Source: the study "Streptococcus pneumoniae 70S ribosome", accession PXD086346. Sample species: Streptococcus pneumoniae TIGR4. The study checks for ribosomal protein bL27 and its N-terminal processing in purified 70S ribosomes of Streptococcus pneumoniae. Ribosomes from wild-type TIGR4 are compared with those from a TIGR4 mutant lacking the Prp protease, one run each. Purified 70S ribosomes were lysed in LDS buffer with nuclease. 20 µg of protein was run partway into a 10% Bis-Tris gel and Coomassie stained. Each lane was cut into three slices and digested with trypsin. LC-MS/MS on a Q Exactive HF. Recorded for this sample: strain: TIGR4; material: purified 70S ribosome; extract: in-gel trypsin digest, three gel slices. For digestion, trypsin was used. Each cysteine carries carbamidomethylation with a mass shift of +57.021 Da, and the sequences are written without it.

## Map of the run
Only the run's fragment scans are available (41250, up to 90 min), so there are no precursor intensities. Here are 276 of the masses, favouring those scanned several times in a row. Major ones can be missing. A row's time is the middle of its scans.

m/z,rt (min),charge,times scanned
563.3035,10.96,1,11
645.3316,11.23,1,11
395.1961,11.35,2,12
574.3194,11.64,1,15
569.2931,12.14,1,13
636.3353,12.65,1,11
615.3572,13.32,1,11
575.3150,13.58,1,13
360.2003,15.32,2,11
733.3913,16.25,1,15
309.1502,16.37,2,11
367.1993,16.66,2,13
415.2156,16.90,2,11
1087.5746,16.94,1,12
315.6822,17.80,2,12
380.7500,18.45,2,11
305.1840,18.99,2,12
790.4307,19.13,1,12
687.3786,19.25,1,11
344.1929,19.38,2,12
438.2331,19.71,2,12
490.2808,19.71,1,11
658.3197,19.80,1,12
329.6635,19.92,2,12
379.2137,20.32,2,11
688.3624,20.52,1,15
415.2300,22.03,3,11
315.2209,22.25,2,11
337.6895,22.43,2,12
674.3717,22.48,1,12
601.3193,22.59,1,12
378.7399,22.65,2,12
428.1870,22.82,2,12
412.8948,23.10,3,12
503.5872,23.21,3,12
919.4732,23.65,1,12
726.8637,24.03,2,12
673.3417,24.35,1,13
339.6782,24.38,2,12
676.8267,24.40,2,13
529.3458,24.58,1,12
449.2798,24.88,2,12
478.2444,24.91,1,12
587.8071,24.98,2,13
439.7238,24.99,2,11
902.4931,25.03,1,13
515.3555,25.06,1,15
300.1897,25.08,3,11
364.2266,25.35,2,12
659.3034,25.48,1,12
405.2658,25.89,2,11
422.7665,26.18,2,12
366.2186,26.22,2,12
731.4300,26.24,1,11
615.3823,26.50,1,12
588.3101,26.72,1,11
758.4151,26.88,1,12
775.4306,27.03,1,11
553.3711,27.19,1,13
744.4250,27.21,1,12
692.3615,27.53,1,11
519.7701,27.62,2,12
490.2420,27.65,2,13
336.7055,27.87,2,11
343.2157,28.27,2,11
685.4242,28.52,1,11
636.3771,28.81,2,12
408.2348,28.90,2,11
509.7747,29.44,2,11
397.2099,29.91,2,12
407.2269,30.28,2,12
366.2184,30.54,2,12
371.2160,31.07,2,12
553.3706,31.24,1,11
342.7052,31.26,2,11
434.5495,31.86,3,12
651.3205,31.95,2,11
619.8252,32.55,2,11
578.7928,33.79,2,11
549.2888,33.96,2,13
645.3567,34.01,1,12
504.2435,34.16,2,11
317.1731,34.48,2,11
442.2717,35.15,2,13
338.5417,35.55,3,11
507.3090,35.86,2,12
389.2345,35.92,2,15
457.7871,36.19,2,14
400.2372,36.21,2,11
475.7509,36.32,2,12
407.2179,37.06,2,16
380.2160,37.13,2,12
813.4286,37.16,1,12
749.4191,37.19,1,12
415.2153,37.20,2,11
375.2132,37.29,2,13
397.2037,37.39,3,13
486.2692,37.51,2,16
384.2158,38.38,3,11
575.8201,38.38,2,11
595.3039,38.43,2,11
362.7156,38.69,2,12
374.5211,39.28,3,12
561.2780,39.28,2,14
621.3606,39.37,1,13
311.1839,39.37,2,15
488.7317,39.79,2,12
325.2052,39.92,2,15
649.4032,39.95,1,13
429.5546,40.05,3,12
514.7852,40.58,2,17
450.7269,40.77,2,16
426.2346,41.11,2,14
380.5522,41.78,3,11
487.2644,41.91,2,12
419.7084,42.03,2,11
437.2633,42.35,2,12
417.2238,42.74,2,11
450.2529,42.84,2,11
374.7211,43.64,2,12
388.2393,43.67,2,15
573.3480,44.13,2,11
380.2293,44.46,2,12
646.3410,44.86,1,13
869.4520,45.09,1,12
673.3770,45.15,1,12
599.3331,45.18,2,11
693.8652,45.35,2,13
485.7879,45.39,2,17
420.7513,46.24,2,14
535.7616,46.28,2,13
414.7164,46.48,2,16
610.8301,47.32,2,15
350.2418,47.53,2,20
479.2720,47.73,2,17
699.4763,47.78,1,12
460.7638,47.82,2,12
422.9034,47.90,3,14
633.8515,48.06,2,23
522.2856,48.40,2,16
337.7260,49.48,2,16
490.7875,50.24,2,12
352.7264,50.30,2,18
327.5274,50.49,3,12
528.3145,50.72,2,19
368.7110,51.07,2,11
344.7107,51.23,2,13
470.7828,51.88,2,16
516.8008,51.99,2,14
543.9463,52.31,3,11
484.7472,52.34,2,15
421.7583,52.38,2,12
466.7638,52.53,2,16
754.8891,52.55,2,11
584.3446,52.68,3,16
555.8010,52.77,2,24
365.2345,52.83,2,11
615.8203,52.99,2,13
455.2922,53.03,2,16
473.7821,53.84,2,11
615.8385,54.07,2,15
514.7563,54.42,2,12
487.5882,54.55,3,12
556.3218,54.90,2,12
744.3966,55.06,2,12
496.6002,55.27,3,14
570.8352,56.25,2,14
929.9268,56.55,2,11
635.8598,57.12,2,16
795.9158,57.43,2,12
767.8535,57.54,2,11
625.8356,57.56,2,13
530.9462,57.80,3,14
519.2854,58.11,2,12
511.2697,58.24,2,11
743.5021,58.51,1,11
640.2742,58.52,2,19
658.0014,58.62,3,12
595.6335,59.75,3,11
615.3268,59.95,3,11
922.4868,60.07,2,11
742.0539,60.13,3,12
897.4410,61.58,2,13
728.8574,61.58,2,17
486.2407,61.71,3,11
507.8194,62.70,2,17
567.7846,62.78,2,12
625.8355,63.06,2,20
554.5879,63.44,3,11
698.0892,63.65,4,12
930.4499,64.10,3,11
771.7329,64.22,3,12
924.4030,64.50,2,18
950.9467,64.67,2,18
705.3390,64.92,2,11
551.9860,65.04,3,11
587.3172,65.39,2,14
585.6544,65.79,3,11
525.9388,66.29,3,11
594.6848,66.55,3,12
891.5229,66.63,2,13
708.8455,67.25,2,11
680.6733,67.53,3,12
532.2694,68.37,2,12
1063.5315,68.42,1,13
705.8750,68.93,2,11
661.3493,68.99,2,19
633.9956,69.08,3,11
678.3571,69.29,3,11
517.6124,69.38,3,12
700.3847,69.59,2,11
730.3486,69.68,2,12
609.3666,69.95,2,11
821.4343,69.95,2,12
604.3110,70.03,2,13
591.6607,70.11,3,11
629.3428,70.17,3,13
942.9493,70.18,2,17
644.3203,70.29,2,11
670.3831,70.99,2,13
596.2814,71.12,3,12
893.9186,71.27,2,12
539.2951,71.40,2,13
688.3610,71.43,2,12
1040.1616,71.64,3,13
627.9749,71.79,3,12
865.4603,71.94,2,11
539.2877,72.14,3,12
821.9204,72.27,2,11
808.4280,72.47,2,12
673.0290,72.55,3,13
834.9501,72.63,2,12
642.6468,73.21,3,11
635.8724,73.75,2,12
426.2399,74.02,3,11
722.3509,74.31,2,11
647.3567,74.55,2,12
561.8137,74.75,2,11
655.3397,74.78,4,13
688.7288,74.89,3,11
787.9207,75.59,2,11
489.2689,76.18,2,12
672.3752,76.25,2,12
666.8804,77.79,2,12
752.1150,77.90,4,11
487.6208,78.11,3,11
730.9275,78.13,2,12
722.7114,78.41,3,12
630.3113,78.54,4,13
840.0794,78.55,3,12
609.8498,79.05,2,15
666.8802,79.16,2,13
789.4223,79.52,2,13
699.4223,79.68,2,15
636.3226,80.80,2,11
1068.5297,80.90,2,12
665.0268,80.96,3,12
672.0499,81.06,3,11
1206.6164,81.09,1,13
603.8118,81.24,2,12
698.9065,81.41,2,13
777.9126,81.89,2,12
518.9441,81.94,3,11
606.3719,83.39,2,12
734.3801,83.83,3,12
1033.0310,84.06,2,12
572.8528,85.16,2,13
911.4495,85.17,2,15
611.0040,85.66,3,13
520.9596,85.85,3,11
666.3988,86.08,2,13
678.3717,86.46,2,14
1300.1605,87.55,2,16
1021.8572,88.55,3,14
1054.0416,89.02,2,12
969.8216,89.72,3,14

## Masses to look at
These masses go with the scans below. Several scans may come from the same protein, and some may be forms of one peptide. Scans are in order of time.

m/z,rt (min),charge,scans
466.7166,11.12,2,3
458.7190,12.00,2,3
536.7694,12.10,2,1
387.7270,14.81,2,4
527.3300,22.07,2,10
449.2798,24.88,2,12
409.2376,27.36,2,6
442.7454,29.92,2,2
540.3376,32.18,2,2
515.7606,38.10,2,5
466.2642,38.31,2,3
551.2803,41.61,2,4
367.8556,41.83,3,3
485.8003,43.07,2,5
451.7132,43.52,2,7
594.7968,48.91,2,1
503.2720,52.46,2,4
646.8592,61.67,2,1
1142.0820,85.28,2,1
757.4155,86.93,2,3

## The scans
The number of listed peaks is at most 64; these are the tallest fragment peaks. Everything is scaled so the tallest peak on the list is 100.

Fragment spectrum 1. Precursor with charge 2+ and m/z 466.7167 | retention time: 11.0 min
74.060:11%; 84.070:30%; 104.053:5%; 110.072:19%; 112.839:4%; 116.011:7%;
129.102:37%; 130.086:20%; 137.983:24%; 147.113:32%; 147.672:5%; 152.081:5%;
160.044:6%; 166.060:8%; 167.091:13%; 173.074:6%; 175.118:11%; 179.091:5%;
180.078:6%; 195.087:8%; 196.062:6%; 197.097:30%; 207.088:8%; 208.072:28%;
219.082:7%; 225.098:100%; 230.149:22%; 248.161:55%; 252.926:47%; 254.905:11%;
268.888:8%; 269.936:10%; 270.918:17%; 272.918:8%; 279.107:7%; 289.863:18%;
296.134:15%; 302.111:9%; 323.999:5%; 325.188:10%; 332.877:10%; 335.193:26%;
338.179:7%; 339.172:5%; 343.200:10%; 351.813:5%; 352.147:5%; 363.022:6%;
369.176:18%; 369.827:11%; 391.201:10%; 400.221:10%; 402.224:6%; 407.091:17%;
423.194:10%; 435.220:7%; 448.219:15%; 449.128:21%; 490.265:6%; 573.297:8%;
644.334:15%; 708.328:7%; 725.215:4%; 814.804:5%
Ranked matches:
1. SHAM(ox)NQTK, probability 99%
From: Large ribosomal subunit protein bL28 (rpmB, P66155)
Interpreted peaks:
74.060:11% "T immonium"; 84.070:30% "unknown"; 104.053:5% "M immonium"; 110.072:19% "H immonium"; 112.839:4% "unknown"; 116.011:7% "unknown";
129.102:37% "y1-H2O"; 130.086:20% "y1-NH3"; 137.983:24% "unknown"; 147.113:32% "y1"; 147.672:5% "unknown"; 152.081:5% "unknown";
160.044:6% "unknown"; 166.060:8% "unknown"; 167.091:13% "unknown"; 173.074:6% "unknown"; 175.118:11% "unknown"; 179.091:5% "unknown";
180.078:6% "unknown"; 195.087:8% "unknown"; 196.062:6% "unknown"; 197.097:30% "unknown"; 207.088:8% "b2-H2O"; 208.072:28% "unknown";
219.082:7% "unknown"; 225.098:100% "b2"; 230.149:22% "y2-H2O"; 248.161:55% "y2"; 252.926:47% "unknown"; 254.905:11% "unknown";
268.888:8% "unknown"; 269.936:10% "unknown"; 270.918:17% "unknown"; 272.918:8% "unknown"; 279.107:7% "b5++"; 289.863:18% "unknown";
296.134:15% "b3"; 302.111:9% "unknown"; 323.999:5% "unknown"; 325.188:10% "unknown"; 332.877:10% "unknown"; 335.193:26% "unknown";
338.179:7% "unknown"; 339.172:5% "unknown"; 343.200:10% "unknown"; 351.813:5% "unknown"; 352.147:5% "unknown"; 363.022:6% "unknown";
369.176:18% "unknown"; 369.827:11% "unknown"; 391.201:10% "y7-CH4SO++"; 400.221:10% "unknown"; 402.224:6% "unknown"; 407.091:17% "unknown";
423.194:10% "y7++"; 435.220:7% "unknown"; 448.219:15% "unknown"; 449.128:21% "unknown"; 490.265:6% "y4"; 573.297:8% "y5-CH4SO";
644.334:15% "y6-CH4SO"; 708.328:7% "y6"; 725.215:4% "unknown"; 814.804:5% "unknown"

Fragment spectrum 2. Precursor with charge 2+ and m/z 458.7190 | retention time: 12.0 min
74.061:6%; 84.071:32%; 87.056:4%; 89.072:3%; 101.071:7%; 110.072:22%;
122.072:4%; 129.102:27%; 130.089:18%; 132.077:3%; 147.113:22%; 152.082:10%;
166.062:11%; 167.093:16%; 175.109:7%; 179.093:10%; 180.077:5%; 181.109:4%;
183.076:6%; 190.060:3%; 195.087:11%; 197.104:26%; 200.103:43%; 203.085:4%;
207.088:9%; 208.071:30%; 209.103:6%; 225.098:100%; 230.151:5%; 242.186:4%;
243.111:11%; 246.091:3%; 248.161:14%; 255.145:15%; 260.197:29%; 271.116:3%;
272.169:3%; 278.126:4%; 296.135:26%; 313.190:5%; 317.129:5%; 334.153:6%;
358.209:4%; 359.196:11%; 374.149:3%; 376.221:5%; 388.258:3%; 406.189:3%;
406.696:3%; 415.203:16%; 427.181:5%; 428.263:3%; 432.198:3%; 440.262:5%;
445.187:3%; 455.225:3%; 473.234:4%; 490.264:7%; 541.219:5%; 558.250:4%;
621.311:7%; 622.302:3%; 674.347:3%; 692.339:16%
Against scan 1, this peptide measures about 16.00 Da lighter. The peaks in common include scan 1's b2, b3, y1, y2 and y4. Moved by the same mass, divided by the ion's charge: scan 1's b5++ to 271.116, y6 to 692.339, y7++ to 415.203.
Ranked matches:
1. SHAMNQTK, probability 99%
From: Large ribosomal subunit protein bL28 (rpmB, P66155)
Interpreted peaks:
74.061:6% "T immonium"; 84.071:32% "unknown"; 87.056:4% "N immonium"; 89.072:3% "unknown"; 101.071:7% "Q immonium"; 110.072:22% "H immonium";
122.072:4% "unknown"; 129.102:27% "y1-H2O"; 130.089:18% "unknown"; 132.077:3% "unknown"; 147.113:22% "y1"; 152.082:10% "unknown";
166.062:11% "unknown"; 167.093:16% "unknown"; 175.109:7% "unknown"; 179.093:10% "unknown"; 180.077:5% "unknown"; 181.109:4% "internal HA-CO";
183.076:6% "unknown"; 190.060:3% "unknown"; 195.087:11% "unknown"; 197.104:26% "a2"; 200.103:43% "unknown"; 203.085:4% "internal AM";
207.088:9% "b2-H2O"; 208.071:30% "unknown"; 209.103:6% "internal HA"; 225.098:100% "b2"; 230.151:5% "y2-H2O"; 242.186:4% "unknown";
243.111:11% "internal NQ"; 246.091:3% "internal MN"; 248.161:14% "y2"; 255.145:15% "unknown"; 260.197:29% "unknown"; 271.116:3% "b5++";
272.169:3% "unknown"; 278.126:4% "b3-H2O"; 296.135:26% "b3"; 313.190:5% "unknown"; 317.129:5% "internal AMN"; 334.153:6% "unknown";
358.209:4% "y3-H2O"; 359.196:11% "y3-NH3"; 374.149:3% "internal MNQ"; 376.221:5% "y3"; 388.258:3% "unknown"; 406.189:3% "unknown";
406.696:3% "y7-NH3++"; 415.203:16% "y7++"; 427.181:5% "b4"; 428.263:3% "unknown"; 432.198:3% "unknown"; 440.262:5% "unknown";
445.187:3% "internal AMNQ"; 455.225:3% "unknown"; 473.234:4% "y4-NH3"; 490.264:7% "y4"; 541.219:5% "b5"; 558.250:4% "unknown";
621.311:7% "y5"; 622.302:3% "unknown"; 674.347:3% "unknown"; 692.339:16% "y6"

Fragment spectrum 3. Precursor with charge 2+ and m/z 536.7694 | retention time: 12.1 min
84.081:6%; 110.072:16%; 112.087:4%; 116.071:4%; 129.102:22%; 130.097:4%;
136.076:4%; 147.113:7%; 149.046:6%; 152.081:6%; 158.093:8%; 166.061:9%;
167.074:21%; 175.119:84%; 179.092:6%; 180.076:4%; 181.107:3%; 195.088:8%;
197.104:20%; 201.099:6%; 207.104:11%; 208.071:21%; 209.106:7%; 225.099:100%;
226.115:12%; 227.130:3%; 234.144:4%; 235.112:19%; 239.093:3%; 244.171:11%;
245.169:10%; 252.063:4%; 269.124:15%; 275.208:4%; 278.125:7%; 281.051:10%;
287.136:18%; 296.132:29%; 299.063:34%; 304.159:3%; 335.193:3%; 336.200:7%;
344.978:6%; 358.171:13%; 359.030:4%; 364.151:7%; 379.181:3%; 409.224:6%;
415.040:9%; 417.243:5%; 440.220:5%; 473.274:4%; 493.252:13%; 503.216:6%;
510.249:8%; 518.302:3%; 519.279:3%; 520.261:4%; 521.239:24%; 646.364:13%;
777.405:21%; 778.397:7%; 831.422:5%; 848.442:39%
Compared with scan 2, the neutral mass is about 156.10 Da heavier. Shared peaks include scan 2's b2. Shifted by that mass, divided by the ion's charge: that scan's y4 to 646.364 (y5 here), y5 to 777.405 (y6 here), y6 to 848.442 (y7 here), y7++ to 493.252 (y8++ here).
Ranked matches:
1. SHAMNQTKR, probability 99%
From: Large ribosomal subunit protein bL28 (rpmB, P66155)
Interpreted peaks:
84.081:6% "K-NH3 immonium"; 110.072:16% "H immonium"; 112.087:4% "R-NH3 immonium"; 116.071:4% "unknown"; 129.102:22% "unknown"; 130.097:4% "unknown";
136.076:4% "unknown"; 147.113:7% "unknown"; 149.046:6% "unknown"; 152.081:6% "unknown"; 158.093:8% "y1-NH3"; 166.061:9% "unknown";
167.074:21% "unknown"; 175.119:84% "y1"; 179.092:6% "unknown"; 180.076:4% "unknown"; 181.107:3% "internal HA-CO"; 195.088:8% "unknown";
197.104:20% "a2"; 201.099:6% "unknown"; 207.104:11% "unknown"; 208.071:21% "unknown"; 209.106:7% "internal HA"; 225.099:100% "b2";
226.115:12% "unknown"; 227.130:3% "unknown"; 234.144:4% "unknown"; 235.112:19% "unknown"; 239.093:3% "unknown"; 244.171:11% "unknown";
245.169:10% "unknown"; 252.063:4% "unknown"; 269.124:15% "unknown"; 275.208:4% "unknown"; 278.125:7% "b3-H2O"; 281.051:10% "unknown";
287.136:18% "unknown"; 296.132:29% "unknown"; 299.063:34% "unknown"; 304.159:3% "unknown"; 335.193:3% "unknown"; 336.200:7% "unknown";
344.978:6% "unknown"; 358.171:13% "unknown"; 359.030:4% "unknown"; 364.151:7% "unknown"; 379.181:3% "unknown"; 409.224:6% "unknown";
415.040:9% "unknown"; 417.243:5% "unknown"; 440.220:5% "unknown"; 473.274:4% "unknown"; 493.252:13% "y8++"; 503.216:6% "unknown";
510.249:8% "unknown"; 518.302:3% "unknown"; 519.279:3% "unknown"; 520.261:4% "unknown"; 521.239:24% "unknown"; 646.364:13% "y5";
777.405:21% "y6"; 778.397:7% "unknown"; 831.422:5% "y7-NH3"; 848.442:39% "y7"

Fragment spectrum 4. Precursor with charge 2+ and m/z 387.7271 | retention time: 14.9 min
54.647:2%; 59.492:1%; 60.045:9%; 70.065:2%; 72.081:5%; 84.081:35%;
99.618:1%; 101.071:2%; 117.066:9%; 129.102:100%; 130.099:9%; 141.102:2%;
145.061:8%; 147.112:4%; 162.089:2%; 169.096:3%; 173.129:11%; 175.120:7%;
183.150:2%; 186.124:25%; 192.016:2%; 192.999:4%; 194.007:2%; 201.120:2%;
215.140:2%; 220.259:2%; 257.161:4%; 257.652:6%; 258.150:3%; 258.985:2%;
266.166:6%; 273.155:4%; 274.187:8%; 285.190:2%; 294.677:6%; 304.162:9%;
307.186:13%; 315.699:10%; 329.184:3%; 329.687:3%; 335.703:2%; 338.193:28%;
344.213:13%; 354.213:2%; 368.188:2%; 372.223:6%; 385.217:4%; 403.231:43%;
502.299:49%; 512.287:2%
Ranked matches:
1. SGKVERV, probability 90%
From: Large ribosomal subunit protein bL28 (rpmB, P66155)
Interpreted peaks:
54.647:2% "unknown"; 59.492:1% "unknown"; 60.045:9% "a1"; 70.065:2% "unknown"; 72.081:5% "V immonium"; 84.081:35% "K-NH3 immonium";
99.618:1% "unknown"; 101.071:2% "unknown"; 117.066:9% "a2"; 129.102:100% "unknown"; 130.099:9% "unknown"; 141.102:2% "unknown";
145.061:8% "b2"; 147.112:4% "unknown"; 162.089:2% "unknown"; 169.096:3% "unknown"; 173.129:11% "unknown"; 175.120:7% "unknown";
183.150:2% "unknown"; 186.124:25% "internal GK"; 192.016:2% "unknown"; 192.999:4% "unknown"; 194.007:2% "unknown"; 201.120:2% "unknown";
215.140:2% "unknown"; 220.259:2% "unknown"; 257.161:4% "y2-NH3"; 257.652:6% "unknown"; 258.150:3% "unknown"; 258.985:2% "unknown";
266.166:6% "unknown"; 273.155:4% "b3"; 274.187:8% "y2"; 285.190:2% "internal GKV"; 294.677:6% "unknown"; 304.162:9% "unknown";
307.186:13% "y5-NH3++"; 315.699:10% "y5++"; 329.184:3% "b6++"; 329.687:3% "unknown"; 335.703:2% "y6-NH3++"; 338.193:28% "unknown";
344.213:13% "y6++"; 354.213:2% "b4-H2O"; 368.188:2% "unknown"; 372.223:6% "b4"; 385.217:4% "y3-H2O"; 403.231:43% "y3";
502.299:49% "y4"; 512.287:2% "unknown"

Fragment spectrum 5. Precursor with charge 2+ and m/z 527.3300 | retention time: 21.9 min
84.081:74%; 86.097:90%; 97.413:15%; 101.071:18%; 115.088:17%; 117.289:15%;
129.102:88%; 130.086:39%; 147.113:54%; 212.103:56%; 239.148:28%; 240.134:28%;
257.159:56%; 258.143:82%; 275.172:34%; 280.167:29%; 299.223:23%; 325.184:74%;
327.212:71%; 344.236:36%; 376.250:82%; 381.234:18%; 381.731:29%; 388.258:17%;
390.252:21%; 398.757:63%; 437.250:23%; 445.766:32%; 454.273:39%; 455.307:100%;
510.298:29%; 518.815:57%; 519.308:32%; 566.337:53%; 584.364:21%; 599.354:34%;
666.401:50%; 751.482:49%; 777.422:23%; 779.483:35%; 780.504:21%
Ranked matches:
1. RAVKPNLQK, probability 99%
From: Large ribosomal subunit protein bL28 (rpmB, P66155)
Interpreted peaks:
84.081:74% "K-NH3 immonium"; 86.097:90% "L/I immonium"; 97.413:15% "unknown"; 101.071:18% "Q immonium"; 115.088:17% "unknown"; 117.289:15% "unknown";
129.102:88% "y1-H2O"; 130.086:39% "y1-NH3"; 147.113:54% "y1"; 212.103:56% "internal PN"; 239.148:28% "unknown"; 240.134:28% "unknown";
257.159:56% "y2-H2O"; 258.143:82% "y2-NH3"; 275.172:34% "y2"; 280.167:29% "unknown"; 299.223:23% "a3"; 325.184:74% "internal PNL";
327.212:71% "b3"; 344.236:36% "unknown"; 376.250:82% "unknown"; 381.234:18% "unknown"; 381.731:29% "b7-NH3++"; 388.258:17% "y3";
390.252:21% "b7++"; 398.757:63% "unknown"; 437.250:23% "unknown"; 445.766:32% "b8-NH3++"; 454.273:39% "b8++"; 455.307:100% "b4";
510.298:29% "unknown"; 518.815:57% "precursor-NH3++"; 519.308:32% "unknown"; 566.337:53% "unknown"; 584.364:21% "unknown"; 599.354:34% "y5";
666.401:50% "b6"; 751.482:49% "unknown"; 777.422:23% "unknown"; 779.483:35% "b7"; 780.504:21% "unknown"

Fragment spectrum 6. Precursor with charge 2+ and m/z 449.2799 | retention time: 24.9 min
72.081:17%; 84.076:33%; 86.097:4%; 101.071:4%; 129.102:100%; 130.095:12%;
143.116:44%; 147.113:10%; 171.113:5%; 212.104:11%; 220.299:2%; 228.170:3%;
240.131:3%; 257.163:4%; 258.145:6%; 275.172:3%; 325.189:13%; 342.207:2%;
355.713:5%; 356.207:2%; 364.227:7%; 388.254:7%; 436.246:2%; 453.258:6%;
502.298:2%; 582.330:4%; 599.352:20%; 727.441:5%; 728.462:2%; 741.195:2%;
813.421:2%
Against scan 5, this peptide measures about 156.10 Da lighter. The peaks in common include that scan's y1, y2, y3 and y5. Moved by the same mass: that scan's b3 to 171.113 (b2 here).
Ranked matches:
1. AVKPNLQK, probability 99%
From: Large ribosomal subunit protein bL28 (rpmB, P66155)
Interpreted peaks:
72.081:17% "V immonium"; 84.076:33% "unknown"; 86.097:4% "L/I immonium"; 101.071:4% "Q immonium"; 129.102:100% "y1-H2O"; 130.095:12% "unknown";
143.116:44% "a2"; 147.113:10% "y1"; 171.113:5% "b2"; 212.104:11% "internal PN"; 220.299:2% "unknown"; 228.170:3% "internal VK";
240.131:3% "unknown"; 257.163:4% "y2-H2O"; 258.145:6% "y2-NH3"; 275.172:3% "y2"; 325.189:13% "internal PNL"; 342.207:2% "unknown";
355.713:5% "y6-NH3++"; 356.207:2% "unknown"; 364.227:7% "y6++"; 388.254:7% "y3"; 436.246:2% "unknown"; 453.258:6% "unknown";
502.298:2% "y4"; 582.330:4% "y5-NH3"; 599.352:20% "y5"; 727.441:5% "y6"; 728.462:2% "unknown"; 741.195:2% "unknown";
813.421:2% "unknown"

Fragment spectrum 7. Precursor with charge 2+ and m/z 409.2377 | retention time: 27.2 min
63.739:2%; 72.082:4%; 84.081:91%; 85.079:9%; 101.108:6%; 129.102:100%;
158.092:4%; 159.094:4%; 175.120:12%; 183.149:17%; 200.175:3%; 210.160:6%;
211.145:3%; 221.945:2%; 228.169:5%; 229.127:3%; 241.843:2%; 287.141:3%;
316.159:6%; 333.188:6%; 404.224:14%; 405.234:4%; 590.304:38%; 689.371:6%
Ranked matches:
1. KVWASAR, probability 99%
From: Large ribosomal subunit protein bL28 (rpmB, P66155)
Interpreted peaks:
63.739:2% "unknown"; 72.082:4% "V immonium"; 84.081:91% "K-NH3 immonium"; 85.079:9% "unknown"; 101.108:6% "a1"; 129.102:100% "unknown";
158.092:4% "y1-NH3"; 159.094:4% "W immonium"; 175.120:12% "y1"; 183.149:17% "unknown"; 200.175:3% "a2"; 210.160:6% "b2-H2O";
211.145:3% "b2-NH3"; 221.945:2% "unknown"; 228.169:5% "b2"; 229.127:3% "y2-NH3"; 241.843:2% "unknown"; 287.141:3% "y5-NH3++";
316.159:6% "y3-NH3"; 333.188:6% "y3"; 404.224:14% "y4"; 405.234:4% "unknown"; 590.304:38% "y5"; 689.371:6% "y6"

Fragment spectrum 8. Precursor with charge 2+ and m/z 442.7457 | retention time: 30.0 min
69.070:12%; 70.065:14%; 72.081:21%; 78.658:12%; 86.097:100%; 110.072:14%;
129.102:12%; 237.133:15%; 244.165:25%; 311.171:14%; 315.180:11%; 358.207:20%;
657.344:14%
Ranked matches:
1. INEGLNPK, probability 90%
From: Phospho-N-acetylmuramoyl-pentapeptide-transferase (mraY, P0CB59)
Interpreted peaks:
69.070:12% "unknown"; 70.065:14% "P immonium"; 72.081:21% "unknown"; 78.658:12% "unknown"; 86.097:100% "L/I immonium"; 110.072:14% "unknown";
129.102:12% "y1-H2O"; 237.133:15% "unknown"; 244.165:25% "y2"; 311.171:14% "unknown"; 315.180:11% "unknown"; 358.207:20% "y3";
657.344:14% "y6"

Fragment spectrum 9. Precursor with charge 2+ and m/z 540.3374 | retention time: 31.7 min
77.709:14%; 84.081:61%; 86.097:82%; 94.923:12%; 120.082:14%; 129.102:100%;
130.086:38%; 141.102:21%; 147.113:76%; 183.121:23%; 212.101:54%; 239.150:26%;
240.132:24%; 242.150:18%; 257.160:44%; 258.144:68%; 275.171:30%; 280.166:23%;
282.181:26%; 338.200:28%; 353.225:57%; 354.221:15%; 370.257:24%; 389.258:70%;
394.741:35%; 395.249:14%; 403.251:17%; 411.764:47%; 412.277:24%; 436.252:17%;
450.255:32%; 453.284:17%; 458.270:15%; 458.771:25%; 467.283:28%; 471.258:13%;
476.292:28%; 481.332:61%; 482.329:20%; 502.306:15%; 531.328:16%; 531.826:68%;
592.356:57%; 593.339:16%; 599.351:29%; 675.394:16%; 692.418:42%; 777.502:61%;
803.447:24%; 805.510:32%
Compared with scan 5, the neutral mass is about 26.01 Da heavier. Shared peaks include scan 5's y1, y2 and y5. Shifted by that mass, divided by the ion's charge: that scan's b3 to 353.225, b4 to 481.332, b6 to 692.418, b7 to 805.510, b7++ to 403.251.
Ranked matches:
1. (+26)-RAVKPNLQK, probability 80%
From: Large ribosomal subunit protein bL28 (rpmB, P66155), if the peptide is right
Interpreted peaks:
77.709:14% "unknown"; 84.081:61% "K-NH3 immonium"; 86.097:82% "L/I immonium"; 94.923:12% "unknown"; 120.082:14% "unknown"; 129.102:100% "y1-H2O";
130.086:38% "y1-NH3"; 141.102:21% "unknown"; 147.113:76% "y1"; 183.121:23% "b1"; 212.101:54% "internal PN"; 239.150:26% "unknown";
240.132:24% "unknown"; 242.150:18% "internal LQ"; 257.160:44% "y2-H2O"; 258.144:68% "y2-NH3"; 275.171:30% "y2"; 280.166:23% "unknown";
282.181:26% "unknown"; 338.200:28% "b6-NH3++"; 353.225:57% "b3"; 354.221:15% "unknown"; 370.257:24% "unknown"; 389.258:70% "unknown";
394.741:35% "b7-NH3++"; 395.249:14% "unknown"; 403.251:17% "b7++"; 411.764:47% "unknown"; 412.277:24% "unknown"; 436.252:17% "unknown";
450.255:32% "unknown"; 453.284:17% "internal KPNL"; 458.270:15% "unknown"; 458.771:25% "b8-NH3++"; 467.283:28% "b8++"; 471.258:13% "unknown";
476.292:28% "unknown"; 481.332:61% "b4"; 482.329:20% "unknown"; 502.306:15% "y4"; 531.328:16% "precursor-H2O++"; 531.826:68% "precursor-NH3++";
592.356:57% "unknown"; 593.339:16% "unknown"; 599.351:29% "y5"; 675.394:16% "b6-NH3"; 692.418:42% "b6"; 777.502:61% "a7";
803.447:24% "unknown"; 805.510:32% "b7"

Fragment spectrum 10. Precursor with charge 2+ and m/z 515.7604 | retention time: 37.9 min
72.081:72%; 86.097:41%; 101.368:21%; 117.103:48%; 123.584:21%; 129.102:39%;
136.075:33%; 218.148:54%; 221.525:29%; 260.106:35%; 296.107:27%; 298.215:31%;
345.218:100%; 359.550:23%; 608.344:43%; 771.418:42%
Ranked matches:
1. VCYFTGRK, probability 90%
From: Large ribosomal subunit protein bL28 (rpmB, P66155)
Interpreted peaks:
72.081:72% "V immonium"; 86.097:41% "unknown"; 101.368:21% "unknown"; 117.103:48% "unknown"; 123.584:21% "unknown"; 129.102:39% "y1-H2O";
136.075:33% "Y immonium"; 218.148:54% "unknown"; 221.525:29% "unknown"; 260.106:35% "b2"; 296.107:27% "unknown"; 298.215:31% "unknown";
345.218:100% "unknown"; 359.550:23% "unknown"; 608.344:43% "y5"; 771.418:42% "y6"

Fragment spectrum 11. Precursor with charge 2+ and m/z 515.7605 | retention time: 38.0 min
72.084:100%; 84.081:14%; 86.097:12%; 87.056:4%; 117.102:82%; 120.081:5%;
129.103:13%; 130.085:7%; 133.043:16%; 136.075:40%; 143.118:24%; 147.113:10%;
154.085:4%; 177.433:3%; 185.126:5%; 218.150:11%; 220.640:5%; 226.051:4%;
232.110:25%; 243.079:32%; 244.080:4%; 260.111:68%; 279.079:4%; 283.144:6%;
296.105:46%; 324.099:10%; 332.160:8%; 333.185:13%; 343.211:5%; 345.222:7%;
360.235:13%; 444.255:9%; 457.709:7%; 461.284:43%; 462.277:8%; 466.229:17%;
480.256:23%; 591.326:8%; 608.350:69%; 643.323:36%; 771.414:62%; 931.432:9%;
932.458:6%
The same precursor as scan 10 and at about the same time. The peaks in common include scan 10's b2, y5 and y6.
Ranked matches:
1. VCYFTGRK, probability 99%
From: Large ribosomal subunit protein bL28 (rpmB, P66155)
Interpreted peaks:
72.084:100% "unknown"; 84.081:14% "K-NH3 immonium"; 86.097:12% "unknown"; 87.056:4% "unknown"; 117.102:82% "unknown"; 120.081:5% "F immonium";
129.103:13% "y1-H2O"; 130.085:7% "y1-NH3"; 133.043:16% "C(cam) immonium"; 136.075:40% "Y immonium"; 143.118:24% "unknown"; 147.113:10% "y1";
154.085:4% "unknown"; 177.433:3% "unknown"; 185.126:5% "unknown"; 218.150:11% "unknown"; 220.640:5% "unknown"; 226.051:4% "unknown";
232.110:25% "a2"; 243.079:32% "unknown"; 244.080:4% "unknown"; 260.111:68% "b2"; 279.079:4% "unknown"; 283.144:6% "unknown";
296.105:46% "internal CY-CO"; 324.099:10% "internal CY"; 332.160:8% "unknown"; 333.185:13% "unknown"; 343.211:5% "y3-NH3"; 345.222:7% "unknown";
360.235:13% "y3"; 444.255:9% "y4-NH3"; 457.709:7% "y7-NH3++"; 461.284:43% "y4"; 462.277:8% "unknown"; 466.229:17% "y7++";
480.256:23% "unknown"; 591.326:8% "y5-NH3"; 608.350:69% "y5"; 643.323:36% "unknown"; 771.414:62% "y6"; 931.432:9% "y7";
932.458:6% "unknown"

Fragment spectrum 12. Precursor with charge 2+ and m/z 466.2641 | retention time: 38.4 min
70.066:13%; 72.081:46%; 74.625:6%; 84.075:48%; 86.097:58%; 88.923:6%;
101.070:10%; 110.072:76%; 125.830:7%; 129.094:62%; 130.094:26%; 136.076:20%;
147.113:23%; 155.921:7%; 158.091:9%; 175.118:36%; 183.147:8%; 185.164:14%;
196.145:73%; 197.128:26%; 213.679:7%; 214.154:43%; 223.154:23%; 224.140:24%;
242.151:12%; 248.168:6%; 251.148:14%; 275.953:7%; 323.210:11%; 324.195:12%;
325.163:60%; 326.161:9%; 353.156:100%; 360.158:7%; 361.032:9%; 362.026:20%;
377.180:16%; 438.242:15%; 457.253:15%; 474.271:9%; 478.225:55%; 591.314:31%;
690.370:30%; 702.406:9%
Ranked matches:
1. QIVLTSDR, probability 99%
From: Chromosomal replication initiator protein DnaA (dnaA, O08397)
Interpreted peaks:
70.066:13% "unknown"; 72.081:46% "V immonium"; 74.625:6% "unknown"; 84.075:48% "unknown"; 86.097:58% "L/I immonium"; 88.923:6% "unknown";
101.070:10% "a1"; 110.072:76% "unknown"; 125.830:7% "unknown"; 129.094:62% "unknown"; 130.094:26% "unknown"; 136.076:20% "unknown";
147.113:23% "unknown"; 155.921:7% "unknown"; 158.091:9% "y1-NH3"; 175.118:36% "y1"; 183.147:8% "unknown"; 185.164:14% "unknown";
196.145:73% "unknown"; 197.128:26% "unknown"; 213.679:7% "unknown"; 214.154:43% "a2"; 223.154:23% "unknown"; 224.140:24% "b2-H2O";
242.151:12% "b2"; 248.168:6% "unknown"; 251.148:14% "unknown"; 275.953:7% "unknown"; 323.210:11% "b3-H2O"; 324.195:12% "b3-NH3";
325.163:60% "unknown"; 326.161:9% "unknown"; 353.156:100% "unknown"; 360.158:7% "y3-NH3"; 361.032:9% "unknown"; 362.026:20% "unknown";
377.180:16% "y3"; 438.242:15% "unknown"; 457.253:15% "precursor-H2O++"; 474.271:9% "unknown"; 478.225:55% "y4"; 591.314:31% "y5";
690.370:30% "y6"; 702.406:9% "unknown"

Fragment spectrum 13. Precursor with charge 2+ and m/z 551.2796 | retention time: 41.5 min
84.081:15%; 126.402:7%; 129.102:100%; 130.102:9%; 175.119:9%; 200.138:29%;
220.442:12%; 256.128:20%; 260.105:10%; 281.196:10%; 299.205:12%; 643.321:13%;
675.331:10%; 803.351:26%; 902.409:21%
Ranked matches:
1. AKVCYFTGR, probability 99%
From: Large ribosomal subunit protein bL28 (rpmB, P66155)
Interpreted peaks:
84.081:15% "K-NH3 immonium"; 126.402:7% "unknown"; 129.102:100% "unknown"; 130.102:9% "unknown"; 175.119:9% "y1"; 200.138:29% "b2";
220.442:12% "unknown"; 256.128:20% "unknown"; 260.105:10% "unknown"; 281.196:10% "b3-H2O"; 299.205:12% "b3"; 643.321:13% "y5";
675.331:10% "unknown"; 803.351:26% "y6"; 902.409:21% "y7"

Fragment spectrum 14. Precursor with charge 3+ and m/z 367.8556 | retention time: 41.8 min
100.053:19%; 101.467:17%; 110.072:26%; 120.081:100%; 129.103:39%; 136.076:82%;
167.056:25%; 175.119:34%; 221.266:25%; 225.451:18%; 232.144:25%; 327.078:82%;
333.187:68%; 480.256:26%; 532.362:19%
Ranked matches:
1. AKVCYFTGR, probability 99%
From: Large ribosomal subunit protein bL28 (rpmB, P66155)
Interpreted peaks:
100.053:19% "unknown"; 101.467:17% "unknown"; 110.072:26% "unknown"; 120.081:100% "F immonium"; 129.103:39% "unknown"; 136.076:82% "Y immonium";
167.056:25% "unknown"; 175.119:34% "y1"; 221.266:25% "unknown"; 225.451:18% "unknown"; 232.144:25% "y2"; 327.078:82% "unknown";
333.187:68% "y3"; 480.256:26% "y4"; 532.362:19% "unknown"

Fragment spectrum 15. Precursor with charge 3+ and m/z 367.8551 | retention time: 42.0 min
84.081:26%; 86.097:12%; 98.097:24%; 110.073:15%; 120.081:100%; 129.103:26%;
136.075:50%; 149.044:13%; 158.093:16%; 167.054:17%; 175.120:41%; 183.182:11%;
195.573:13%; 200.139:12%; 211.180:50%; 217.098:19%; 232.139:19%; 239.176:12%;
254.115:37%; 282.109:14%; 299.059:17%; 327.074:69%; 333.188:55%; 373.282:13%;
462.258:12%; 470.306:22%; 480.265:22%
Same precursor as scan 14 and at about the same time. Recurring here: scan 14's y1, y2, y3 and y4.
Ranked matches:
1. AKVCYFTGR, probability 99%
From: Large ribosomal subunit protein bL28 (rpmB, P66155)
Interpreted peaks:
84.081:26% "K-NH3 immonium"; 86.097:12% "unknown"; 98.097:24% "unknown"; 110.073:15% "unknown"; 120.081:100% "F immonium"; 129.103:26% "unknown";
136.075:50% "Y immonium"; 149.044:13% "unknown"; 158.093:16% "y1-NH3"; 167.054:17% "unknown"; 175.120:41% "y1"; 183.182:11% "unknown";
195.573:13% "unknown"; 200.139:12% "b2"; 211.180:50% "unknown"; 217.098:19% "unknown"; 232.139:19% "y2"; 239.176:12% "unknown";
254.115:37% "unknown"; 282.109:14% "unknown"; 299.059:17% "unknown"; 327.074:69% "unknown"; 333.188:55% "y3"; 373.282:13% "unknown";
462.258:12% "unknown"; 470.306:22% "unknown"; 480.265:22% "y4"

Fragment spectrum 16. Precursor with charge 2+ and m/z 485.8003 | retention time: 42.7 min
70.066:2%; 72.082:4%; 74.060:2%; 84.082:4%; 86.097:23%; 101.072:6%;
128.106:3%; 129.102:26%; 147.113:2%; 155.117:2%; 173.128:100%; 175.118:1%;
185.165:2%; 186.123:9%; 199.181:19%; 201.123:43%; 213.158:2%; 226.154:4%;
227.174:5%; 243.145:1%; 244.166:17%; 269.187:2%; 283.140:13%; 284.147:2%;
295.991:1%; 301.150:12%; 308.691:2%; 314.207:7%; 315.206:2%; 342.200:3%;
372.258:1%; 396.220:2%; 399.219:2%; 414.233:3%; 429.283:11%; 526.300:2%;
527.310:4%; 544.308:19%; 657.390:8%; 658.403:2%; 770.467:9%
Ranked matches:
1. TVLIDGKPK, probability 99%
From: Large ribosomal subunit protein bL28 (rpmB, P66155)
Interpreted peaks:
70.066:2% "P immonium"; 72.082:4% "V immonium"; 74.060:2% "a1"; 84.082:4% "K-NH3 immonium"; 86.097:23% "L/I immonium"; 101.072:6% "unknown";
128.106:3% "unknown"; 129.102:26% "y1-H2O"; 147.113:2% "y1"; 155.117:2% "unknown"; 173.128:100% "a2"; 175.118:1% "unknown";
185.165:2% "internal VL-CO"; 186.123:9% "internal GK"; 199.181:19% "internal LI-CO"; 201.123:43% "b2"; 213.158:2% "internal VL"; 226.154:4% "y2-H2O";
227.174:5% "internal LI"; 243.145:1% "unknown"; 244.166:17% "y2"; 269.187:2% "unknown"; 283.140:13% "unknown"; 284.147:2% "unknown";
295.991:1% "unknown"; 301.150:12% "internal DGK"; 308.691:2% "unknown"; 314.207:7% "b3"; 315.206:2% "unknown"; 342.200:3% "internal LID";
372.258:1% "y3"; 396.220:2% "unknown"; 399.219:2% "unknown"; 414.233:3% "internal IDGK"; 429.283:11% "y4"; 526.300:2% "y5-H2O";
527.310:4% "unknown"; 544.308:19% "y5"; 657.390:8% "y6"; 658.403:2% "unknown"; 770.467:9% "y7"

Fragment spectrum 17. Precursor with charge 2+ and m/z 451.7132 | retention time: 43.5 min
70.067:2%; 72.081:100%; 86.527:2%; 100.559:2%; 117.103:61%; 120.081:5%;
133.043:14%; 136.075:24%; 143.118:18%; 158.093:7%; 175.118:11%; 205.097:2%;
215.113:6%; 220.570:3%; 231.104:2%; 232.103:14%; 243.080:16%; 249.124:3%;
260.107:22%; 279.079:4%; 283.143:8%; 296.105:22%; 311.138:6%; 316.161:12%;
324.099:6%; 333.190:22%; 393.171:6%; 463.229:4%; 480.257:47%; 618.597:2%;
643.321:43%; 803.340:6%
Relative to scan 10, the neutral mass is about 128.09 Da lighter. The peaks in common include that scan's b2. Moved by the same mass: that scan's y5 to 480.257 (y4 here), y6 to 643.321 (y5 here).
Ranked matches:
1. VCYFTGR, probability 99%
From: Large ribosomal subunit protein bL28 (rpmB, P66155)
Interpreted peaks:
70.067:2% "unknown"; 72.081:100% "V immonium"; 86.527:2% "unknown"; 100.559:2% "unknown"; 117.103:61% "unknown"; 120.081:5% "F immonium";
133.043:14% "C(cam) immonium"; 136.075:24% "Y immonium"; 143.118:18% "unknown"; 158.093:7% "y1-NH3"; 175.118:11% "y1"; 205.097:2% "unknown";
215.113:6% "y2-NH3"; 220.570:3% "unknown"; 231.104:2% "unknown"; 232.103:14% "unknown"; 243.080:16% "unknown"; 249.124:3% "internal FT";
260.107:22% "b2"; 279.079:4% "unknown"; 283.143:8% "internal YF-CO"; 296.105:22% "internal CY-CO"; 311.138:6% "internal YF"; 316.161:12% "y3-NH3";
324.099:6% "internal CY"; 333.190:22% "y3"; 393.171:6% "y6-H2O++"; 463.229:4% "y4-NH3"; 480.257:47% "y4"; 618.597:2% "unknown";
643.321:43% "y5"; 803.340:6% "y6"

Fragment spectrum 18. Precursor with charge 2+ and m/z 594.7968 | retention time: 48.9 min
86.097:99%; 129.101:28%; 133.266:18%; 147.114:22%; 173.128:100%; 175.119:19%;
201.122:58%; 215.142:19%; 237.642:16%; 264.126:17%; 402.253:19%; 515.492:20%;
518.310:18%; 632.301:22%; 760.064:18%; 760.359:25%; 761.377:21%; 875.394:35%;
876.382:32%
Ranked matches:
1. SLIDQDDNLR, probability 99%
From: Chromosomal replication initiator protein DnaA (dnaA, O08397)
Interpreted peaks:
86.097:99% "L/I immonium"; 129.101:28% "unknown"; 133.266:18% "unknown"; 147.114:22% "unknown"; 173.128:100% "a2"; 175.119:19% "y1";
201.122:58% "b2"; 215.142:19% "unknown"; 237.642:16% "unknown"; 264.126:17% "unknown"; 402.253:19% "y3"; 515.492:20% "unknown";
518.310:18% "unknown"; 632.301:22% "y5"; 760.064:18% "unknown"; 760.359:25% "y6"; 761.377:21% "unknown"; 875.394:35% "y7";
876.382:32% "unknown"

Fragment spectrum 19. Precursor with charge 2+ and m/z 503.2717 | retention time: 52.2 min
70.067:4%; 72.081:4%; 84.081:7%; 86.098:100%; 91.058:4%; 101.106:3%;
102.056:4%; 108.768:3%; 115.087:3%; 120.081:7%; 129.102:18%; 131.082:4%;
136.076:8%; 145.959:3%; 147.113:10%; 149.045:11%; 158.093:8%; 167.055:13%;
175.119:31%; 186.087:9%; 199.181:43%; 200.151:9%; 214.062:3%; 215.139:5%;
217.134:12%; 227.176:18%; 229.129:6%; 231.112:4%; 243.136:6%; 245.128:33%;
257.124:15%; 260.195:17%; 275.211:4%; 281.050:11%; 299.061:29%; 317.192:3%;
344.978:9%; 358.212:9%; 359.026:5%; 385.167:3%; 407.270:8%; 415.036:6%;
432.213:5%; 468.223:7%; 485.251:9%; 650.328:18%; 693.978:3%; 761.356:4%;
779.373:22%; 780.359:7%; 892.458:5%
Ranked matches:
1. ILEFAQER, probability 98%
From: Chromosomal replication initiator protein DnaA (dnaA, O08397)
Interpreted peaks:
70.067:4% "unknown"; 72.081:4% "unknown"; 84.081:7% "unknown"; 86.098:100% "L/I immonium"; 91.058:4% "unknown"; 101.106:3% "unknown";
102.056:4% "E immonium"; 108.768:3% "unknown"; 115.087:3% "unknown"; 120.081:7% "F immonium"; 129.102:18% "unknown"; 131.082:4% "unknown";
136.076:8% "unknown"; 145.959:3% "unknown"; 147.113:10% "unknown"; 149.045:11% "unknown"; 158.093:8% "y1-NH3"; 167.055:13% "unknown";
175.119:31% "y1"; 186.087:9% "unknown"; 199.181:43% "a2"; 200.151:9% "unknown"; 214.062:3% "unknown"; 215.139:5% "internal LE-CO";
217.134:12% "unknown"; 227.176:18% "b2"; 229.129:6% "unknown"; 231.112:4% "unknown"; 243.136:6% "internal LE"; 245.128:33% "unknown";
257.124:15% "unknown"; 260.195:17% "unknown"; 275.211:4% "unknown"; 281.050:11% "unknown"; 299.061:29% "unknown"; 317.192:3% "unknown";
344.978:9% "unknown"; 358.212:9% "unknown"; 359.026:5% "unknown"; 385.167:3% "unknown"; 407.270:8% "unknown"; 415.036:6% "unknown";
432.213:5% "y3"; 468.223:7% "unknown"; 485.251:9% "y4-H2O"; 650.328:18% "y5"; 693.978:3% "unknown"; 761.356:4% "y6-H2O";
779.373:22% "y6"; 780.359:7% "unknown"; 892.458:5% "y7"

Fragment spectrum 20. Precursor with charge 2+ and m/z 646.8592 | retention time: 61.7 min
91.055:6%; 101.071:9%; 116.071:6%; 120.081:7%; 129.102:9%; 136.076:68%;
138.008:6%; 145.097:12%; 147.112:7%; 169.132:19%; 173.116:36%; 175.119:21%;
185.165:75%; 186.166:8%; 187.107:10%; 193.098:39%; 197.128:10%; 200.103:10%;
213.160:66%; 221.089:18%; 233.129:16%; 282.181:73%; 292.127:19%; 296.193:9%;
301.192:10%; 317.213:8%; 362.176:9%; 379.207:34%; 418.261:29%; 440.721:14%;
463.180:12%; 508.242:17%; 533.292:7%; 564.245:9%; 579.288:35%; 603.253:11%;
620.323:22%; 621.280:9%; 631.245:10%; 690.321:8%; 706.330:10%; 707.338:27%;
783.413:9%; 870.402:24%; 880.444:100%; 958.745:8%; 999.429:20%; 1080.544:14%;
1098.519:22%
Ranked matches:
1. LVSIPYSDTGLK, probability 99%
From: Chromosomal replication initiator protein DnaA (dnaA, O08397)
Interpreted peaks:
91.055:6% "unknown"; 101.071:9% "unknown"; 116.071:6% "unknown"; 120.081:7% "unknown"; 129.102:9% "y1-H2O"; 136.076:68% "Y immonium";
138.008:6% "unknown"; 145.097:12% "unknown"; 147.112:7% "y1"; 169.132:19% "unknown"; 173.116:36% "unknown"; 175.119:21% "unknown";
185.165:75% "a2"; 186.166:8% "a2 M+1"; 187.107:10% "internal VS"; 193.098:39% "unknown"; 197.128:10% "unknown"; 200.103:10% "unknown";
213.160:66% "b2"; 221.089:18% "unknown"; 233.129:16% "unknown"; 282.181:73% "b3-H2O"; 292.127:19% "unknown"; 296.193:9% "unknown";
301.192:10% "unknown"; 317.213:8% "y3"; 362.176:9% "unknown"; 379.207:34% "unknown"; 418.261:29% "y4"; 440.721:14% "y8++";
463.180:12% "internal PYSD"; 508.242:17% "unknown"; 533.292:7% "y5"; 564.245:9% "unknown"; 579.288:35% "unknown"; 603.253:11% "unknown";
620.323:22% "y6"; 621.280:9% "unknown"; 631.245:10% "unknown"; 690.321:8% "unknown"; 706.330:10% "unknown"; 707.338:27% "unknown";
783.413:9% "unknown"; 870.402:24% "unknown"; 880.444:100% "y8"; 958.745:8% "unknown"; 999.429:20% "unknown"; 1080.544:14% "y10";
1098.519:22% "unknown"

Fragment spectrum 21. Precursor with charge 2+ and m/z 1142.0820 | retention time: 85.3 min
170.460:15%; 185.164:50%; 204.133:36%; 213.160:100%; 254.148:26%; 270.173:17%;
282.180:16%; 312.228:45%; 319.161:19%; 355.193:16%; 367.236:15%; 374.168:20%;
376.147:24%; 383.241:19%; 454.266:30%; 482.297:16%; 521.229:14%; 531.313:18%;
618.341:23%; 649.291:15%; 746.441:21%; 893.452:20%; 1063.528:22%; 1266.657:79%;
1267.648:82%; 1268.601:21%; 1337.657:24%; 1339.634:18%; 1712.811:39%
Ranked matches:
1. LVVATSPDYAPFEFQSLVDGK, probability 90%
From: Amino acid ABC transporter, amino acid-binding protein (SP_1394, A0A0H2UQR1)
Interpreted peaks:
170.460:15% "unknown"; 185.164:50% "a2"; 204.133:36% "y2"; 213.160:100% "b2"; 254.148:26% "unknown"; 270.173:17% "unknown";
282.180:16% "unknown"; 312.228:45% "b3"; 319.161:19% "y3"; 355.193:16% "unknown"; 367.236:15% "unknown"; 374.168:20% "internal PFE";
376.147:24% "internal PDY"; 383.241:19% "unknown"; 454.266:30% "unknown"; 482.297:16% "unknown"; 521.229:14% "unknown"; 531.313:18% "y5";
618.341:23% "y6"; 649.291:15% "unknown"; 746.441:21% "unknown"; 893.452:20% "unknown"; 1063.528:22% "unknown"; 1266.657:79% "unknown";
1267.648:82% "unknown"; 1268.601:21% "unknown"; 1337.657:24% "y12"; 1339.634:18% "unknown"; 1712.811:39% "y15"

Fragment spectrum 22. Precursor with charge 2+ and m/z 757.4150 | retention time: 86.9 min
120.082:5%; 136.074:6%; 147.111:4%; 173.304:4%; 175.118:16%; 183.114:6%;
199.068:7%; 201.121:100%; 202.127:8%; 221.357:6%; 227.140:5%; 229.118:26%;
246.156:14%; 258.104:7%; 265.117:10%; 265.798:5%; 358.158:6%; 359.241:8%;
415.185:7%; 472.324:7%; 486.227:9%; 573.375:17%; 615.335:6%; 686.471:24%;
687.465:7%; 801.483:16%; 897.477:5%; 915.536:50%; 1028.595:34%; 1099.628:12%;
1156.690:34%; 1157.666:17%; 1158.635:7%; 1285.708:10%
Ranked matches:
1. DLEGAINDITLIAR, probability 99%
From: Chromosomal replication initiator protein DnaA (dnaA, O08397)
Interpreted peaks:
120.082:5% "unknown"; 136.074:6% "unknown"; 147.111:4% "unknown"; 173.304:4% "unknown"; 175.118:16% "y1"; 183.114:6% "unknown";
199.068:7% "unknown"; 201.121:100% "a2"; 202.127:8% "unknown"; 221.357:6% "unknown"; 227.140:5% "unknown"; 229.118:26% "b2";
246.156:14% "y2"; 258.104:7% "unknown"; 265.117:10% "unknown"; 265.798:5% "unknown"; 358.158:6% "b3"; 359.241:8% "y3";
415.185:7% "b4"; 472.324:7% "y4"; 486.227:9% "b5"; 573.375:17% "y5"; 615.335:6% "unknown"; 686.471:24% "unknown";
687.465:7% "unknown"; 801.483:16% "y7"; 897.477:5% "unknown"; 915.536:50% "y8"; 1028.595:34% "y9"; 1099.628:12% "y10";
1156.690:34% "y11"; 1157.666:17% "unknown"; 1158.635:7% "unknown"; 1285.708:10% "y12"

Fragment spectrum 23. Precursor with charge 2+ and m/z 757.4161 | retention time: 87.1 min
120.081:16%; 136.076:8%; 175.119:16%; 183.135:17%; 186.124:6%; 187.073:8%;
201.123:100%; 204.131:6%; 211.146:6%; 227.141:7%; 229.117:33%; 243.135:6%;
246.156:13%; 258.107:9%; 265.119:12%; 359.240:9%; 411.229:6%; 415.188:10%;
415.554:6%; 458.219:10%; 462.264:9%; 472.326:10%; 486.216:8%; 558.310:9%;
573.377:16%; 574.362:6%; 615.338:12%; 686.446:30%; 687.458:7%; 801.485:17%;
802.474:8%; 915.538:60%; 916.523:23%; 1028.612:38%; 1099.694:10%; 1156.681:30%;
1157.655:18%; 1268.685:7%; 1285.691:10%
The same precursor as scan 22 and at about the same time. Recurring here: that scan's y3, y4, y5, y7, y8, y9, y11 and y12.
Ranked matches:
1. DLEGAINDITLIAR, probability 99%
From: Chromosomal replication initiator protein DnaA (dnaA, O08397)
Interpreted peaks:
120.081:16% "unknown"; 136.076:8% "unknown"; 175.119:16% "y1"; 183.135:17% "unknown"; 186.124:6% "unknown"; 187.073:8% "internal EG";
201.123:100% "a2"; 204.131:6% "unknown"; 211.146:6% "unknown"; 227.141:7% "unknown"; 229.117:33% "b2"; 243.135:6% "internal LE";
246.156:13% "y2"; 258.107:9% "internal EGA"; 265.119:12% "unknown"; 359.240:9% "y3"; 411.229:6% "unknown"; 415.188:10% "b4";
415.554:6% "unknown"; 458.219:10% "unknown"; 462.264:9% "unknown"; 472.326:10% "y4"; 486.216:8% "b5"; 558.310:9% "unknown";
573.377:16% "y5"; 574.362:6% "unknown"; 615.338:12% "unknown"; 686.446:30% "y6"; 687.458:7% "unknown"; 801.485:17% "y7";
802.474:8% "unknown"; 915.538:60% "y8"; 916.523:23% "unknown"; 1028.612:38% "y9"; 1099.694:10% "unknown"; 1156.681:30% "y11";
1157.655:18% "unknown"; 1268.685:7% "b12"; 1285.691:10% "y12"

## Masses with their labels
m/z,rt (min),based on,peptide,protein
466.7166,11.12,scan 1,SHAM(ox)NQTK,rpmB
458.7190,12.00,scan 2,SHAMNQTK,rpmB
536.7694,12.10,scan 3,SHAMNQTKR,rpmB
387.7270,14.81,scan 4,SGKVERV,rpmB
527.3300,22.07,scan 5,RAVKPNLQK,rpmB
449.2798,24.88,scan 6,AVKPNLQK,rpmB
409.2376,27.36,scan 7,KVWASAR,rpmB
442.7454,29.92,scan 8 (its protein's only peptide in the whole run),INEGLNPK,mraY (rests on one peptide)
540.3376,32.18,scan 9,(+26)-RAVKPNLQK (uncertain),"rpmB, if the peptide is right"
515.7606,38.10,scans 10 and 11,VCYFTGRK,rpmB
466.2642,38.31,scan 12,QIVLTSDR,dnaA
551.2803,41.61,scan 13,AKVCYFTGR,rpmB
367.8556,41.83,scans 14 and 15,AKVCYFTGR,rpmB
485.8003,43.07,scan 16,TVLIDGKPK,rpmB
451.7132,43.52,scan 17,VCYFTGR,rpmB
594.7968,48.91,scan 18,SLIDQDDNLR,dnaA
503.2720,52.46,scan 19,ILEFAQER,dnaA
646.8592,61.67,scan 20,LVSIPYSDTGLK,dnaA
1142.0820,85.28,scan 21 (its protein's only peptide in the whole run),LVVATSPDYAPFEFQSLVDGK,"Amino acid ABC transporter, amino acid-binding protein (A0A0H2UQR1) (rests on one peptide)"
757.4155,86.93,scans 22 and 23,DLEGAINDITLIAR,dnaA

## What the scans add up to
- Scans 1, 2, 3, 4, 5, 6, 7, 10, 11, 13, 14, 15, 16 and 17: 10 peptides of Large ribosomal subunit protein bL28 (rpmB, P66155). These scans cover residues 2-11, 19-35, 37-52 and 56-62 of its 62 residues. Scan 9 may belong here too.
- Scans 12, 18, 19, 20, 22 and 23: 5 peptides of Chromosomal replication initiator protein DnaA (dnaA, O08397). These scans cover residues 10-17, 105-116, 247-254, 319-332 and 433-442 of its 453 residues.